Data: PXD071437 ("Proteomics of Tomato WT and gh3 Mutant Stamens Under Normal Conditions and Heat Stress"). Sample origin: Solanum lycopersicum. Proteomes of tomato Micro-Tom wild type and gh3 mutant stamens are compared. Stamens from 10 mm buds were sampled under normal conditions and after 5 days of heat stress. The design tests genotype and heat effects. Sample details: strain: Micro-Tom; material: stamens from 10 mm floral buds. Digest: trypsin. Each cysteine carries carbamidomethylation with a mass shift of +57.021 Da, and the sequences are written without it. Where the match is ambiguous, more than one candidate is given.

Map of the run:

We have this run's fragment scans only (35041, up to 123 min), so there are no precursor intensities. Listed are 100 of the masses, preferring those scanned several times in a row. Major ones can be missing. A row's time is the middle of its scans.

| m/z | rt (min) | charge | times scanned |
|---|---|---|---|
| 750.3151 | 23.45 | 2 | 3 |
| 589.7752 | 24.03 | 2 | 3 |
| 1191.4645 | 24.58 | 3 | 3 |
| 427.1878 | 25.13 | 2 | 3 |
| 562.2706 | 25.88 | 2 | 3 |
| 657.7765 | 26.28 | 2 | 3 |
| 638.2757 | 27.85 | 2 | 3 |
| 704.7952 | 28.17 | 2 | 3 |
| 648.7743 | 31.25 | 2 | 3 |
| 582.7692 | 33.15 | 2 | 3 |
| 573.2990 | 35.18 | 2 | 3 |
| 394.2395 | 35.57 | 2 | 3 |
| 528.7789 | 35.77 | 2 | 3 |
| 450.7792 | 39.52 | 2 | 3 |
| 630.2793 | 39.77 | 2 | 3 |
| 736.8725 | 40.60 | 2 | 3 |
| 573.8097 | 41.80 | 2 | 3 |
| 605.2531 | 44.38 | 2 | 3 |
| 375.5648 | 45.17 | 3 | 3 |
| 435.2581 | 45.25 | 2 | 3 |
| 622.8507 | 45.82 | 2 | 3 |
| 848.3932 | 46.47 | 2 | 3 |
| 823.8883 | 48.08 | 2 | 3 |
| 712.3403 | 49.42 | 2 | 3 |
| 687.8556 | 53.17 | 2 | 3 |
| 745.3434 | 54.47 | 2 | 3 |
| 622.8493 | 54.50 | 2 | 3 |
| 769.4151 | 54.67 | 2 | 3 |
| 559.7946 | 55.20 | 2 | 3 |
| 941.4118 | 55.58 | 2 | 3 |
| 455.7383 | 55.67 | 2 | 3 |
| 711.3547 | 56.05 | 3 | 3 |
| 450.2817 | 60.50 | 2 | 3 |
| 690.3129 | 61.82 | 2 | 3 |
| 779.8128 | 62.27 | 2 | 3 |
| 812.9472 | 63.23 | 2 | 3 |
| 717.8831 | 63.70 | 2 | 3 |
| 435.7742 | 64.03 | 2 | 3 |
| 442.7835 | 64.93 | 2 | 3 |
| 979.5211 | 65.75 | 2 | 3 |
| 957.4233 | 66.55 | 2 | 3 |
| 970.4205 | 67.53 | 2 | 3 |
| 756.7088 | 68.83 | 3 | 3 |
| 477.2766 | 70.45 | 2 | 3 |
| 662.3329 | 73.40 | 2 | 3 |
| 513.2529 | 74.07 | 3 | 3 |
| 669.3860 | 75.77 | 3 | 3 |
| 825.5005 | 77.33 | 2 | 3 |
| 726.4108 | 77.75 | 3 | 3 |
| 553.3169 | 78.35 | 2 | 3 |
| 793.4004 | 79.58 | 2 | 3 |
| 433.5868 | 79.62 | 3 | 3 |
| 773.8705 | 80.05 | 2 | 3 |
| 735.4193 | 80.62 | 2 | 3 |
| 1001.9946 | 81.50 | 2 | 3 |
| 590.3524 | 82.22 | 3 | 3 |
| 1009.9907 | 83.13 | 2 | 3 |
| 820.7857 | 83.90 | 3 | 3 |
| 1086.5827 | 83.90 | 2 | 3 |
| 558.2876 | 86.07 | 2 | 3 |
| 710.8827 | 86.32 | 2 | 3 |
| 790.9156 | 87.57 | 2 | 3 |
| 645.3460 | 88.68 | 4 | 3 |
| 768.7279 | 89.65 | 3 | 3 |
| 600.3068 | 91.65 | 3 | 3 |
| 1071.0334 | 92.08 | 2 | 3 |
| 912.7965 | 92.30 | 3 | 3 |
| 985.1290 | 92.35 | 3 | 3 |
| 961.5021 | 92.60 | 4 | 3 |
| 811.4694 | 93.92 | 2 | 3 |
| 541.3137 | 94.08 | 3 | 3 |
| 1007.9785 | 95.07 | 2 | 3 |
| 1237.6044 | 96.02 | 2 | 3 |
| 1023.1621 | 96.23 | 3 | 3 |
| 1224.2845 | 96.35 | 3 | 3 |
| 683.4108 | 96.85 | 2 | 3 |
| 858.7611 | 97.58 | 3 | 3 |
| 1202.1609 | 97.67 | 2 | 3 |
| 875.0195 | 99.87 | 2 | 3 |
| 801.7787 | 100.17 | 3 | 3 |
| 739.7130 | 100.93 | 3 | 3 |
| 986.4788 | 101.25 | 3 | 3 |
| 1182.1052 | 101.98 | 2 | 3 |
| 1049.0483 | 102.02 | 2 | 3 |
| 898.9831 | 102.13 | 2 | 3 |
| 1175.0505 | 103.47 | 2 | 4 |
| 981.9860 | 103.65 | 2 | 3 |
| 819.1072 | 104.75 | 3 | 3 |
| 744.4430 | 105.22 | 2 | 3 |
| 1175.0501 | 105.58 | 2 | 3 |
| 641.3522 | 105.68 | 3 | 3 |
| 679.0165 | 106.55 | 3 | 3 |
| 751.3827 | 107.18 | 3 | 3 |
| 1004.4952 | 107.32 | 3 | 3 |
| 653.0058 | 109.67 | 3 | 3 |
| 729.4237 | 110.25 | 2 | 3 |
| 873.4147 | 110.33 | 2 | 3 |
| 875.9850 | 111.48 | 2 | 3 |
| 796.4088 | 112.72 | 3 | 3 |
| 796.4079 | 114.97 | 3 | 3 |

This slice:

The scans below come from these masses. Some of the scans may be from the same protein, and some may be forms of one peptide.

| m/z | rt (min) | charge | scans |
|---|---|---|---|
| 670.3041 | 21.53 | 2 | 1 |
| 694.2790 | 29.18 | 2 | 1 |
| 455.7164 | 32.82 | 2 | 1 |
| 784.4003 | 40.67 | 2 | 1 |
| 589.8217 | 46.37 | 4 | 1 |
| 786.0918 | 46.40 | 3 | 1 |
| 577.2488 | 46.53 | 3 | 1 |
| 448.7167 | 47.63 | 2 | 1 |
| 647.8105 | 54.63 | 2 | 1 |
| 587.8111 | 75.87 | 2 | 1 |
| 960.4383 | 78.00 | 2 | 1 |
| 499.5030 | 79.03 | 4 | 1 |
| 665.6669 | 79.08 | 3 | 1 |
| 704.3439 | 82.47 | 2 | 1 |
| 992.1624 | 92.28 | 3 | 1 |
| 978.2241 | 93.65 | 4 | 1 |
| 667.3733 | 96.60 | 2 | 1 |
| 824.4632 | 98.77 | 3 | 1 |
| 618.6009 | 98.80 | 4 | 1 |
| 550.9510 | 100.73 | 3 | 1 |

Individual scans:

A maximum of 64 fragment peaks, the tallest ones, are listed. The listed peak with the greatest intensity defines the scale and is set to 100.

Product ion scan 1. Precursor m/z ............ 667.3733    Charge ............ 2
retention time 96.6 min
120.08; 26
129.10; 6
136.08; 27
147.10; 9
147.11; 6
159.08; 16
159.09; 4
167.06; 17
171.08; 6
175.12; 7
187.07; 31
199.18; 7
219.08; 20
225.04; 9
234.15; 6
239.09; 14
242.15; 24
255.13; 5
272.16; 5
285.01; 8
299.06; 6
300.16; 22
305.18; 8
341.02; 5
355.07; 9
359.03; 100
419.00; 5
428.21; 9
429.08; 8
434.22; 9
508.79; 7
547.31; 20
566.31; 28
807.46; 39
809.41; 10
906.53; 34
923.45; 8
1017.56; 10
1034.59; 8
Peptide call: DALQVFLLEASK - 99%
Matched peaks:
y1 147.11
y2 234.15
y3 305.18
y4 434.22
y5 547.31
y7 807.46
y8 906.53
y9 1034.59
b2 187.07
b3 300.16
b4 428.21
y1-H2O 129.10
y9-NH3 1017.56
y9-H2O^2 508.79
a2 159.08
a3 272.16
internal LQ 242.15
imm. F 120.08

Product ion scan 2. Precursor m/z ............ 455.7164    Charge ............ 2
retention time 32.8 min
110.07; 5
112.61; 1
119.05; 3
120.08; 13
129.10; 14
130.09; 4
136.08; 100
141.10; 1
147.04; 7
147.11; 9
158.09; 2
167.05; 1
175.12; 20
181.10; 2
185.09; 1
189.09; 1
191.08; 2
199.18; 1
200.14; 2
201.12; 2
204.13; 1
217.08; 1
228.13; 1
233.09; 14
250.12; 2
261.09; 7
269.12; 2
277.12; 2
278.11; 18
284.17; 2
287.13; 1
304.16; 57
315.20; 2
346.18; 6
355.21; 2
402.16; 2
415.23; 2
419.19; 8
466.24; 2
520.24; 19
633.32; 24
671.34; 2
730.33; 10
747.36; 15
Peptide call: YNITDER - 99%
Matched peaks:
y1 175.12
y2 304.16
y3 419.19
y4 520.24
y5 633.32
y6 747.36
b2 278.11
y1-NH3 158.09
y2-NH3 287.13
y3-NH3 402.16
y6-NH3 730.33
b2-NH3 261.09
a2 250.12
internal TD-CO 189.09
internal NI-CO 200.14
internal TD 217.08
internal NI 228.13
imm. Y 136.08

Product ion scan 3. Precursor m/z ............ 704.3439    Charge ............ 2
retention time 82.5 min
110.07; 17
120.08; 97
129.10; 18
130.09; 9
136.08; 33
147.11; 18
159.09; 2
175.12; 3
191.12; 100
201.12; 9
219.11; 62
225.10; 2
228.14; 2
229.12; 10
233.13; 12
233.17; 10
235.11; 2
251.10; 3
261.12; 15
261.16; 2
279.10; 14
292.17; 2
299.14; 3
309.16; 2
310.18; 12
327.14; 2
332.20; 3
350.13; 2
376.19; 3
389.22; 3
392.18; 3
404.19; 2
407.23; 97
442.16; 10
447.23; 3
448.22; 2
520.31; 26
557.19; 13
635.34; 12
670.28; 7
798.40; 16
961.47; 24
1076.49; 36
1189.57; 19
Peptide call: AFLDYYDLPYK - 99%
Matched peaks:
y1 147.11
y2 310.18
y3 407.23
y4 520.31
y5 635.34
y6 798.40
y7 961.47
y8 1076.49
y9 1189.57
b2 219.11
b3 332.20
b4 447.23
y1-H2O 129.10
y1-NH3 130.09
y2-H2O 292.17
y3-H2O 389.22
a2 191.12
internal LD-CO 201.12
internal LD 229.12
internal PY-CO 233.13
internal FL-CO 233.17
internal DY-CO 251.10
internal PY 261.12
internal FL 261.16
internal DY 279.10
internal YY-CO 299.14
internal YY 327.14
internal FLD 376.19
internal LDY 392.18
internal DYY 442.16
internal DYYD 557.19
imm. F 120.08
imm. Y 136.08

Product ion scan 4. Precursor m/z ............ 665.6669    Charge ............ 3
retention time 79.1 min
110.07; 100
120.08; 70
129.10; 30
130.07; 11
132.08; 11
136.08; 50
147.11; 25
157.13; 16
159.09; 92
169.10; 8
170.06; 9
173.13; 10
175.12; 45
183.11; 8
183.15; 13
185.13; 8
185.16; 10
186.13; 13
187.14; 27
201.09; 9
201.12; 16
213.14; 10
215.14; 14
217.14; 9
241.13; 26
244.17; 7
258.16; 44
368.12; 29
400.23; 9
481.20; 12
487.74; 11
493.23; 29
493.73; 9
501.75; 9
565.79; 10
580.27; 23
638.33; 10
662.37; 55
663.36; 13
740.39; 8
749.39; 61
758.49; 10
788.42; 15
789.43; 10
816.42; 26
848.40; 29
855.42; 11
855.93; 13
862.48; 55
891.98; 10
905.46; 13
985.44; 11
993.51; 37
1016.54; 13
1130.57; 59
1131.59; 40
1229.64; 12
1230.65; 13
Peptide call: WVDDHLVHMLSPNIYR - 99%
Matched peaks:
y1 175.12
y5 662.37
y6 749.39
y7 862.48
y8 993.51
y9 1130.57
y9^2 565.79
y10 1229.64
y12^2 740.39
y14^2 855.42
b8^2 501.75
y11-NH3^2 663.36
a2 258.16
internal LS-CO 173.13
internal LS-H2O 183.11
internal LS 201.12
internal DDH 368.12
internal DDHL 481.20
imm. H 110.07
imm. Y 136.08
imm. W 159.09
y10 iso1 1230.65

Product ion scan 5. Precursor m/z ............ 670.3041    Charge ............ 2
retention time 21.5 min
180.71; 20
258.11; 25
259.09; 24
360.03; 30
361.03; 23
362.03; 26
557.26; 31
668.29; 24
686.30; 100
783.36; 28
Peptide call: KPSDEEPPPSQE - 90%
Matched peaks:
b5 557.26
b6 686.30
b7 783.36
y2-H2O 258.11
y2-NH3 259.09
b6-H2O 668.29

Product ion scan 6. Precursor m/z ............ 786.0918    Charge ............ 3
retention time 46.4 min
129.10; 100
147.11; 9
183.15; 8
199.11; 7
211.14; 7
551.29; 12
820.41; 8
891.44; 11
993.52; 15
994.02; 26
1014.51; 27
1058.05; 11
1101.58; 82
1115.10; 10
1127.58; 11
Peptide call: KIEPTAATSDLKPIASAEKEEK - 90%
Matched peaks:
y1 147.11
y7 820.41
y8 891.44
y10 1101.58
y10^2 551.29
y19^2 993.52
y20^2 1058.05
b10 1014.51
b11 1127.58
y1-H2O 129.10
internal PI-CO 183.15
internal PT 199.11
internal PI 211.14
y19^2 iso1 994.02

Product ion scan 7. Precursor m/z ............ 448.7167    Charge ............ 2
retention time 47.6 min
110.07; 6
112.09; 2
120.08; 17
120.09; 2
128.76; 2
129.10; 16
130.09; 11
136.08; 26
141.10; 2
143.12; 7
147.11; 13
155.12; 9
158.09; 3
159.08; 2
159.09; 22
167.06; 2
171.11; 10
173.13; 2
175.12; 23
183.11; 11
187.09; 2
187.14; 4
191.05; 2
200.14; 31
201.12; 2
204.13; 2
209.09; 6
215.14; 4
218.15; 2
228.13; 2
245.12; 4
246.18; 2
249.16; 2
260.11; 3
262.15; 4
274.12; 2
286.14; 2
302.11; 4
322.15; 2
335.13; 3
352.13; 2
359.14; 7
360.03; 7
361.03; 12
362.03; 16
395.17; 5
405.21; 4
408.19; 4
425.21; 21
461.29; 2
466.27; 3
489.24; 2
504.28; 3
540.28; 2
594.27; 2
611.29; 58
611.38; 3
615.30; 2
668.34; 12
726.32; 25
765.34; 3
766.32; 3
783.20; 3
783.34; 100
Peptide call: IGDWYSR - 99%
Matched peaks:
y1 175.12
y2 262.15
y3 425.21
y4 611.29
y5 726.32
y6 783.34
b2 171.11
b3 286.14
y1-NH3 158.09
y2-NH3 245.12
y3-NH3 408.19
y4-NH3 594.27
y6-H2O 765.34
a2 143.12
internal DW-CO 274.12
internal DW 302.11
internal GDW 359.14
imm. R-NH3 112.09
imm. Y 136.08
imm. W 159.09

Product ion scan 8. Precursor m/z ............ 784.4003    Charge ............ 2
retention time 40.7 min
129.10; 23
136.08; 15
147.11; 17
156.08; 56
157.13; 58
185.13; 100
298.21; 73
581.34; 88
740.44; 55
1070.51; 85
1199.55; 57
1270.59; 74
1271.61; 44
Peptide call: ALIAEGNCGTPHSIK - 90%
Matched peaks:
y1 147.11
y5 581.34
y10 1070.51
y11 1199.55
y12 1270.59
b2 185.13
b3 298.21
y1-H2O 129.10
a2 157.13

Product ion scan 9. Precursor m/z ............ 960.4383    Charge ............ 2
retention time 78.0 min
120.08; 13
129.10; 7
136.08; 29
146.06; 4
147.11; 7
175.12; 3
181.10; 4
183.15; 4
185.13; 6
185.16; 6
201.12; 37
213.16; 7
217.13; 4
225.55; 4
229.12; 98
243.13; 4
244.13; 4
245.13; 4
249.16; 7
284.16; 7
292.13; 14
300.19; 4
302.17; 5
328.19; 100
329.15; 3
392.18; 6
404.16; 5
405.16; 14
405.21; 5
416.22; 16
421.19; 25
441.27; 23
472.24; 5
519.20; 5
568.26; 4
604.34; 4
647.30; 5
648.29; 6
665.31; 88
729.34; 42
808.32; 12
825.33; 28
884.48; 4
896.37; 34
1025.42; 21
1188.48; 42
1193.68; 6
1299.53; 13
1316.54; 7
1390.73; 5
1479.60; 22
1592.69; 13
Peptide call: DLVLYQYEACPFCNK - 99%
Matched peaks:
y1 147.11
y3 421.19
y5 665.31
y6 825.33
y7 896.37
y8 1025.42
y9 1188.48
y10 1316.54
y11 1479.60
y12 1592.69
b2 229.12
b3 328.19
b4 441.27
b5 604.34
y1-H2O 129.10
y2-NH3 244.13
y3-NH3 404.16
y5-NH3 648.29
a2 201.12
a3 300.19
internal LV-CO 185.16
internal LV 213.16
internal PF-CO 217.13
internal PF 245.13
internal YQ 292.13
internal CPF 405.16
internal LYQ 405.21
internal PFCN 519.20
imm. F 120.08
imm. Y 136.08

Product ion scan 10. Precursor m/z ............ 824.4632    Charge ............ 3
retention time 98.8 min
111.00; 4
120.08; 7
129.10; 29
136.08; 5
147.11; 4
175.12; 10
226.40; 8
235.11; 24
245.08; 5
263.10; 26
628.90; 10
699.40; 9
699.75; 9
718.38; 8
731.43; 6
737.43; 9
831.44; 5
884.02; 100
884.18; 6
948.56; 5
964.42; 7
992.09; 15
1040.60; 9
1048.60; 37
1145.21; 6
Peptide call: DFLGGSKPNLADLAVYGVLRPIR - 90%
Matched peaks:
y1 175.12
y11^2 628.90
y16^2 884.02
y20^2 1048.60
y20^3 699.40
b2 263.10
b16^2 831.44
a2 235.11
imm. F 120.08
imm. Y 136.08

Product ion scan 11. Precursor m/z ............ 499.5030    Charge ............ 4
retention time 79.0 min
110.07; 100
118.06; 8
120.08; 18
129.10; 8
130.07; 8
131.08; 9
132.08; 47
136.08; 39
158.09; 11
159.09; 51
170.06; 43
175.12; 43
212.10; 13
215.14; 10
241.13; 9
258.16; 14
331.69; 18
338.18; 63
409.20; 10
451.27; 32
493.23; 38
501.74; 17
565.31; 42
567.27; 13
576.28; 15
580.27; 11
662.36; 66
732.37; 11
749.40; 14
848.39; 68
The same neutral mass as scan 4, in a different charge state and at about the same time. The peaks in common include scan 4's b8^2, y1, y5 and y6.
Peptide call: WVDDHLVHMLSPNIYR - 99%
Matched peaks:
y1 175.12
y2 338.18
y3 451.27
y4 565.31
y5 662.36
y5^2 331.69
y6 749.40
b8^2 501.74
b9^2 567.27
y1-NH3 158.09
y6-NH3 732.37
a2 258.16
internal PN 212.10
imm. H 110.07
imm. Y 136.08
imm. W 159.09

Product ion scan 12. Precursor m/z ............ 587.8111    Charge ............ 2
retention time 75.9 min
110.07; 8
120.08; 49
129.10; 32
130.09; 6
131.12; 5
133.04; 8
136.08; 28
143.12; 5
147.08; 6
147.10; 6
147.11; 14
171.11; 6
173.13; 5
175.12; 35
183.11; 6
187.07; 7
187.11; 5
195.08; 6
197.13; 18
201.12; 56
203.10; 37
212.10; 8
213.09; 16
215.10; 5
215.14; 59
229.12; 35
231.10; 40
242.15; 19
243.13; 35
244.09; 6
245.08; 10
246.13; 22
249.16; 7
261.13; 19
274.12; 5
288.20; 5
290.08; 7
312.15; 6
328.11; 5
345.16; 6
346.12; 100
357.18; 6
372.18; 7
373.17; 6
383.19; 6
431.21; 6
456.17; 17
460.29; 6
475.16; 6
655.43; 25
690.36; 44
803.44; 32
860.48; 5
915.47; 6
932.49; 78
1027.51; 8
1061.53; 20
Peptide call: LEEICELLR - 99%
Matched peaks:
y1 175.12
y2 288.20
y5 690.36
y6 803.44
y7 932.49
y8 1061.53
b2 243.13
b3 372.18
a2 215.14
imm. C(cam) 133.04

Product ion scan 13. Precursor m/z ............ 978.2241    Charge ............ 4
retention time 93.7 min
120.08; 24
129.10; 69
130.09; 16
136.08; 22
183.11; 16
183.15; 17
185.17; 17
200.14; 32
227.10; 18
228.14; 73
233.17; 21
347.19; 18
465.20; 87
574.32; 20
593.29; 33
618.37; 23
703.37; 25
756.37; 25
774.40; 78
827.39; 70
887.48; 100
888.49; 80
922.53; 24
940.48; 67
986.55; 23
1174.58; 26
Peptide call: none found

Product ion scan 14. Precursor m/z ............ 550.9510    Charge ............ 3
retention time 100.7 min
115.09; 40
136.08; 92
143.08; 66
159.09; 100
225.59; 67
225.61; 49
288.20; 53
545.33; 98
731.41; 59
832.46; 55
Peptide call: AALYEAAETWVDALK - 90%
Matched peaks:
y5 545.33
y6 731.41
y7 832.46
b2 143.08
a2 115.09
imm. Y 136.08
imm. W 159.09

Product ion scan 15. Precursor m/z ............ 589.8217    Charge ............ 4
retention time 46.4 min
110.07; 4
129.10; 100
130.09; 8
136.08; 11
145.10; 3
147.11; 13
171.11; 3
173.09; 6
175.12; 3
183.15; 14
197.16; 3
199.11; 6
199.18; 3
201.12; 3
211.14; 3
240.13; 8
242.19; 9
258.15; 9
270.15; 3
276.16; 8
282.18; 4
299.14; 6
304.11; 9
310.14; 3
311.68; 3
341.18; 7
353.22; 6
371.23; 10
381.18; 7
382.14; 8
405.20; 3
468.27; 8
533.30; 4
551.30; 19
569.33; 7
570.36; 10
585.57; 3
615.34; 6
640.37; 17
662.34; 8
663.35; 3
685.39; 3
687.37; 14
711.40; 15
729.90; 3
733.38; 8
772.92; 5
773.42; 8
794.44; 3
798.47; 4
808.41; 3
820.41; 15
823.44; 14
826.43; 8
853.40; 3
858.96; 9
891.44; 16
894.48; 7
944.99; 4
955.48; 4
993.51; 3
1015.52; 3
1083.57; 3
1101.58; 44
Same neutral mass as scan 6, in a different charge state and at about the same time. Shared peaks include that scan's y1, y7, y8, y10, y10^2 and y19^2.
Peptide call: KIEPTAATSDLKPIASAEKEEK - 99%
Matched peaks:
y1 147.11
y2 276.16
y3 405.20
y4 533.30
y5 662.34
y6 733.38
y7 820.41
y8 891.44
y10 1101.58
y10^2 551.30
y11^2 615.34
y14^2 772.92
y15^2 823.44
y16^2 858.96
y17^2 894.48
y18^2 944.99
y19^2 993.51
b2 242.19
b3 371.23
b4 468.27
b5 569.33
b6 640.37
b7 711.40
y1-H2O 129.10
y1-NH3 130.09
y2-H2O 258.15
y10-H2O 1083.57
b3-H2O 353.22
b6-H2O^2 311.68
b8-H2O 794.44
prec-NH3^4 585.57
internal TA-CO 145.10
internal PT-CO 171.11
internal TA 173.09
internal PI-CO 183.15
internal PT 199.11
internal PI 211.14
internal PTA 270.15
internal PIA 282.18
internal TSD 304.11
internal PTAA 341.18
y14^2 iso1 773.42

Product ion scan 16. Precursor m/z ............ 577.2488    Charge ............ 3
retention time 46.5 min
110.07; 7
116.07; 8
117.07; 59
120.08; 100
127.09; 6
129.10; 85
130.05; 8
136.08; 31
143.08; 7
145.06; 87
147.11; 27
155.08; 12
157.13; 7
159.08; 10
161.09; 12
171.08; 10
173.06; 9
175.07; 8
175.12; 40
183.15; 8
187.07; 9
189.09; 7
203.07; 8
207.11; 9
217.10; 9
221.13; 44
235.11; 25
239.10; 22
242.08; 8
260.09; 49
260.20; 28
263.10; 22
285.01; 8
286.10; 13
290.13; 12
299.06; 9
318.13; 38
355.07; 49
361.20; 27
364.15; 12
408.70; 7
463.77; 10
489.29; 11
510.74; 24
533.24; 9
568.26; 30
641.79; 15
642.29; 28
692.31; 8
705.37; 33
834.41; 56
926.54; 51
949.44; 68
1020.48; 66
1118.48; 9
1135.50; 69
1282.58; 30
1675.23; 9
Peptide call: SGDSTFDADEESKWR - 99%
Matched peaks:
y1 175.12
y2 361.20
y3 489.29
y5 705.37
y6 834.41
y7 949.44
y8 1020.48
y8^2 510.74
y9 1135.50
y9^2 568.26
y10 1282.58
y10^2 641.79
y11^2 692.31
b2 145.06
b3 260.09
y6-H2O^2 408.70
y9-NH3 1118.48
b3-H2O 242.08
a2 117.07
internal DA-CO 159.08
internal ST-CO 161.09
internal ST-H2O 171.08
internal GD 173.06
internal DS-CO 175.07
internal DA 187.07
internal ST 189.09
internal DS 203.07
internal FD-CO 235.11
internal FD 263.10
internal TFD 364.15
imm. F 120.08

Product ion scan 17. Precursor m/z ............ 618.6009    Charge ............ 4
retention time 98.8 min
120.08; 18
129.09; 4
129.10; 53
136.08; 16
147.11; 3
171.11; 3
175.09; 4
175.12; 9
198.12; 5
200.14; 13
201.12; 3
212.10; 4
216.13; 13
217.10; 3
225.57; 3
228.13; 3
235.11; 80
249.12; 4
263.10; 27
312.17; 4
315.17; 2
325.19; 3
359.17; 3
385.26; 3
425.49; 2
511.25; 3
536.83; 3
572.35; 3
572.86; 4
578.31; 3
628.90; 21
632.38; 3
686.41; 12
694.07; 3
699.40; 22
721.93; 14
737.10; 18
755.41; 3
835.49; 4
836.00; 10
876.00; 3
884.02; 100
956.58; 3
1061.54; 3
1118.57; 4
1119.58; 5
The same neutral mass as scan 10, at another charge and at about the same time. Recurring here: scan 10's b2, y1, y11^2, y16^2 and y20^3.
Peptide call: DFLGGSKPNLADLAVYGVLRPIR - 99%
Matched peaks:
y1 175.12
y3 385.26
y9^2 536.83
y10^2 572.35
y11^2 628.90
y12^2 686.41
y13^2 721.93
y15^2 835.49
y16^2 884.02
y17^3 632.38
y20^3 699.40
y21^3 737.10
b2 263.10
y8-NH3 956.58
a2 235.11
internal LG 171.11
internal SK-H2O 198.12
internal NL-CO 200.14
internal PN 212.10
internal SK 216.13
internal NL 228.13
internal PNL 325.19
internal PNLAD 511.25
imm. F 120.08
imm. Y 136.08

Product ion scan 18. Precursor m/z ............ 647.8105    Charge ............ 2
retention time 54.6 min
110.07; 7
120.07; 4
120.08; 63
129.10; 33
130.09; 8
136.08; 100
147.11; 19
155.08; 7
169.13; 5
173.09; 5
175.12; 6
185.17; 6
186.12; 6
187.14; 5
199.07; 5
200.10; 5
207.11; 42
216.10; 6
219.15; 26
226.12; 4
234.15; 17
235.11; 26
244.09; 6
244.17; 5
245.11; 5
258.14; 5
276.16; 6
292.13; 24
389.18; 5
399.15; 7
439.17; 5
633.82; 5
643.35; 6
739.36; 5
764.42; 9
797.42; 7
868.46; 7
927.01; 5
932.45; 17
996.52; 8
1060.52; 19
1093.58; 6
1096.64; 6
Peptide call: YAGAAAM[+15.9949]YFVSK - 99%
Matched peaks:
y1 147.11
y2 234.15
y5 643.35
y8 932.45
y10 1060.52
b2 235.11
b3 292.13
y1-H2O 129.10
y1-NH3 130.09
y7-CH4SO 797.42
y8-CH4SO 868.46
y10-CH4SO 996.52
a2 207.11
internal AGA 200.10
imm. F 120.08
imm. Y 136.08

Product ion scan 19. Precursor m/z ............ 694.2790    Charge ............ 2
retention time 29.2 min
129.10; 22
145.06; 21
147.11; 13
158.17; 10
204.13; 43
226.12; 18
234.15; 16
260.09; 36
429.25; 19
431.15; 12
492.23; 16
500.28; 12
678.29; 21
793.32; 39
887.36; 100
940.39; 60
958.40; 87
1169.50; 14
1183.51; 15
Against scan 16, this peptide measures about 342.18 Da lighter. Recurring here: that scan's b2 and b3. Moved by the same mass: that scan's y3 to 147.11 (y1 here), y6 to 492.23 (y4 here), y8 to 678.29 (y6 here), y9 to 793.32 (y7 here), y10 to 940.39 (y8 here).
Peptide call: SGDSTFDADEESK - 99%
Matched peaks:
y1 147.11
y2 234.15
y4 492.23
y6 678.29
y7 793.32
y8 940.39
b2 145.06
b3 260.09
y1-H2O 129.10

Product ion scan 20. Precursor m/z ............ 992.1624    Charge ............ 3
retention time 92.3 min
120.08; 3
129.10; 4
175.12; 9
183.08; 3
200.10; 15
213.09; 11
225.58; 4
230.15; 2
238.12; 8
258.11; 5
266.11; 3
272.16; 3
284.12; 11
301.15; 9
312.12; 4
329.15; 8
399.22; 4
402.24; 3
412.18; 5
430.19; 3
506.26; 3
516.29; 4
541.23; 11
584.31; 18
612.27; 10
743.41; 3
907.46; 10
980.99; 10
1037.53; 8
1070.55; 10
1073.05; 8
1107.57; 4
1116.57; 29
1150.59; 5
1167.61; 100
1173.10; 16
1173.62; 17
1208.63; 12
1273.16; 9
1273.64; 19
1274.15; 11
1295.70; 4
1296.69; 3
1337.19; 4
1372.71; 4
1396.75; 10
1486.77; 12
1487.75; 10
Peptide call: ETAQEALSALFSSQDTKPPTENLNLGGR - 99%
Matched peaks:
y1 175.12
y4 402.24
y5 516.29
y7 743.41
y10 1070.55
y11 1167.61
y11^2 584.31
y12 1295.70
y13 1396.75
y17^2 907.46
y18^2 980.99
y19^2 1037.53
y20^2 1073.05
y21^2 1116.57
y22^2 1173.10
y23^2 1208.63
y24^2 1273.16
y25^2 1337.19
y26^2 1372.71
b4 430.19
y11-NH3 1150.59
y21-H2O^2 1107.57
b2-H2O 213.09
b3-H2O 284.12
b4-H2O 412.18
b5-H2O 541.23
b6-H2O 612.27
prec^2 1487.75
internal AQ 200.10
internal TK 230.15
internal QE 258.11
internal ALS 272.16
internal TAQ 301.15
internal AQE 329.15
imm. F 120.08

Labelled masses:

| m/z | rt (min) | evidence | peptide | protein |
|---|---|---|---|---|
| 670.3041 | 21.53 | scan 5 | KPSDEEPPPSQE | Uncharacterized protein (A0A3Q7IQ98) |
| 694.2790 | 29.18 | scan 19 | SGDSTFDADEESK | Prostaglandin E synthase 2 (A0A3Q7H3K3) |
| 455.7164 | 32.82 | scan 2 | YNITDER | Prostaglandin E synthase 2 (A0A3Q7H3K3) |
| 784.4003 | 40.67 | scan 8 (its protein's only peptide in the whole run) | ALIAEGNCGTPHSIK | GPI (rests on one peptide) |
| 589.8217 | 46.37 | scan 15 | KIEPTAATSDLKPIASAEKEEK | Uncharacterized protein (A0A3Q7IQ98) |
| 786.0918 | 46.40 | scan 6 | KIEPTAATSDLKPIASAEKEEK | Uncharacterized protein (A0A3Q7IQ98) |
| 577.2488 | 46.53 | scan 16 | SGDSTFDADEESKWR | Prostaglandin E synthase 2 (A0A3Q7H3K3) |
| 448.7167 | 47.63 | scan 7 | IGDWYSR | Prostaglandin E synthase 2 (A0A3Q7H3K3) |
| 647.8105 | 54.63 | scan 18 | YAGAAAM[+15.9949]YFVSK | Prostaglandin E synthase 2 (A0A3Q7H3K3) |
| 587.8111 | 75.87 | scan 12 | LEEICELLR | VHS domain-containing protein (A0A3Q7GV52) |
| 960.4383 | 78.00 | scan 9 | DLVLYQYEACPFCNK | Prostaglandin E synthase 2 (A0A3Q7H3K3) |
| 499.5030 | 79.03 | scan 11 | WVDDHLVHMLSPNIYR | Prostaglandin E synthase 2 (A0A3Q7H3K3) |
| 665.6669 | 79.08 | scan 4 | WVDDHLVHMLSPNIYR | Prostaglandin E synthase 2 (A0A3Q7H3K3) |
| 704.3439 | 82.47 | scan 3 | AFLDYYDLPYK | Prostaglandin E synthase 2 (A0A3Q7H3K3) |
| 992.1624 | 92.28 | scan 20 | ETAQEALSALFSSQDTKPPTENLNLGGR | VHS domain-containing protein (A0A3Q7GV52) |
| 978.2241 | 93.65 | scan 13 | unknown | - |
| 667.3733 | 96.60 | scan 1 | DALQVFLLEASK | VHS domain-containing protein (A0A3Q7GV52) |
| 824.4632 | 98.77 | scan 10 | DFLGGSKPNLADLAVYGVLRPIR | Prostaglandin E synthase 2 (A0A3Q7H3K3) |
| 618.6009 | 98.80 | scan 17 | DFLGGSKPNLADLAVYGVLRPIR | Prostaglandin E synthase 2 (A0A3Q7H3K3) |
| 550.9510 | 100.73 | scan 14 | AALYEAAETWVDALK | Prostaglandin E synthase 2 (A0A3Q7H3K3) |

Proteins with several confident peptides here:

- Scans 1, 12 and 20: 3 peptides of VHS domain-containing protein (LOC101262807, A0A3Q7GV52). These scans cover residues 33-41, 120-147 and 264-275 of its 682 residues.
- Scans 2, 3, 4, 7, 9, 10, 11, 14, 16, 17, 18 and 19: 10 peptides of Prostaglandin E synthase 2 (LOC101268179, A0A3Q7H3K3). These scans cover residues 157-171, 174-184, 230-244, 246-261, 289-300, 306-327, 330-352 and 366-372 of its 385 residues.
- Scans 5, 6 and 15: 2 peptides of Uncharacterized protein (LOC101255849, A0A3Q7IQ98). These scans cover residues 49-70 and 127-138 of its 138 residues.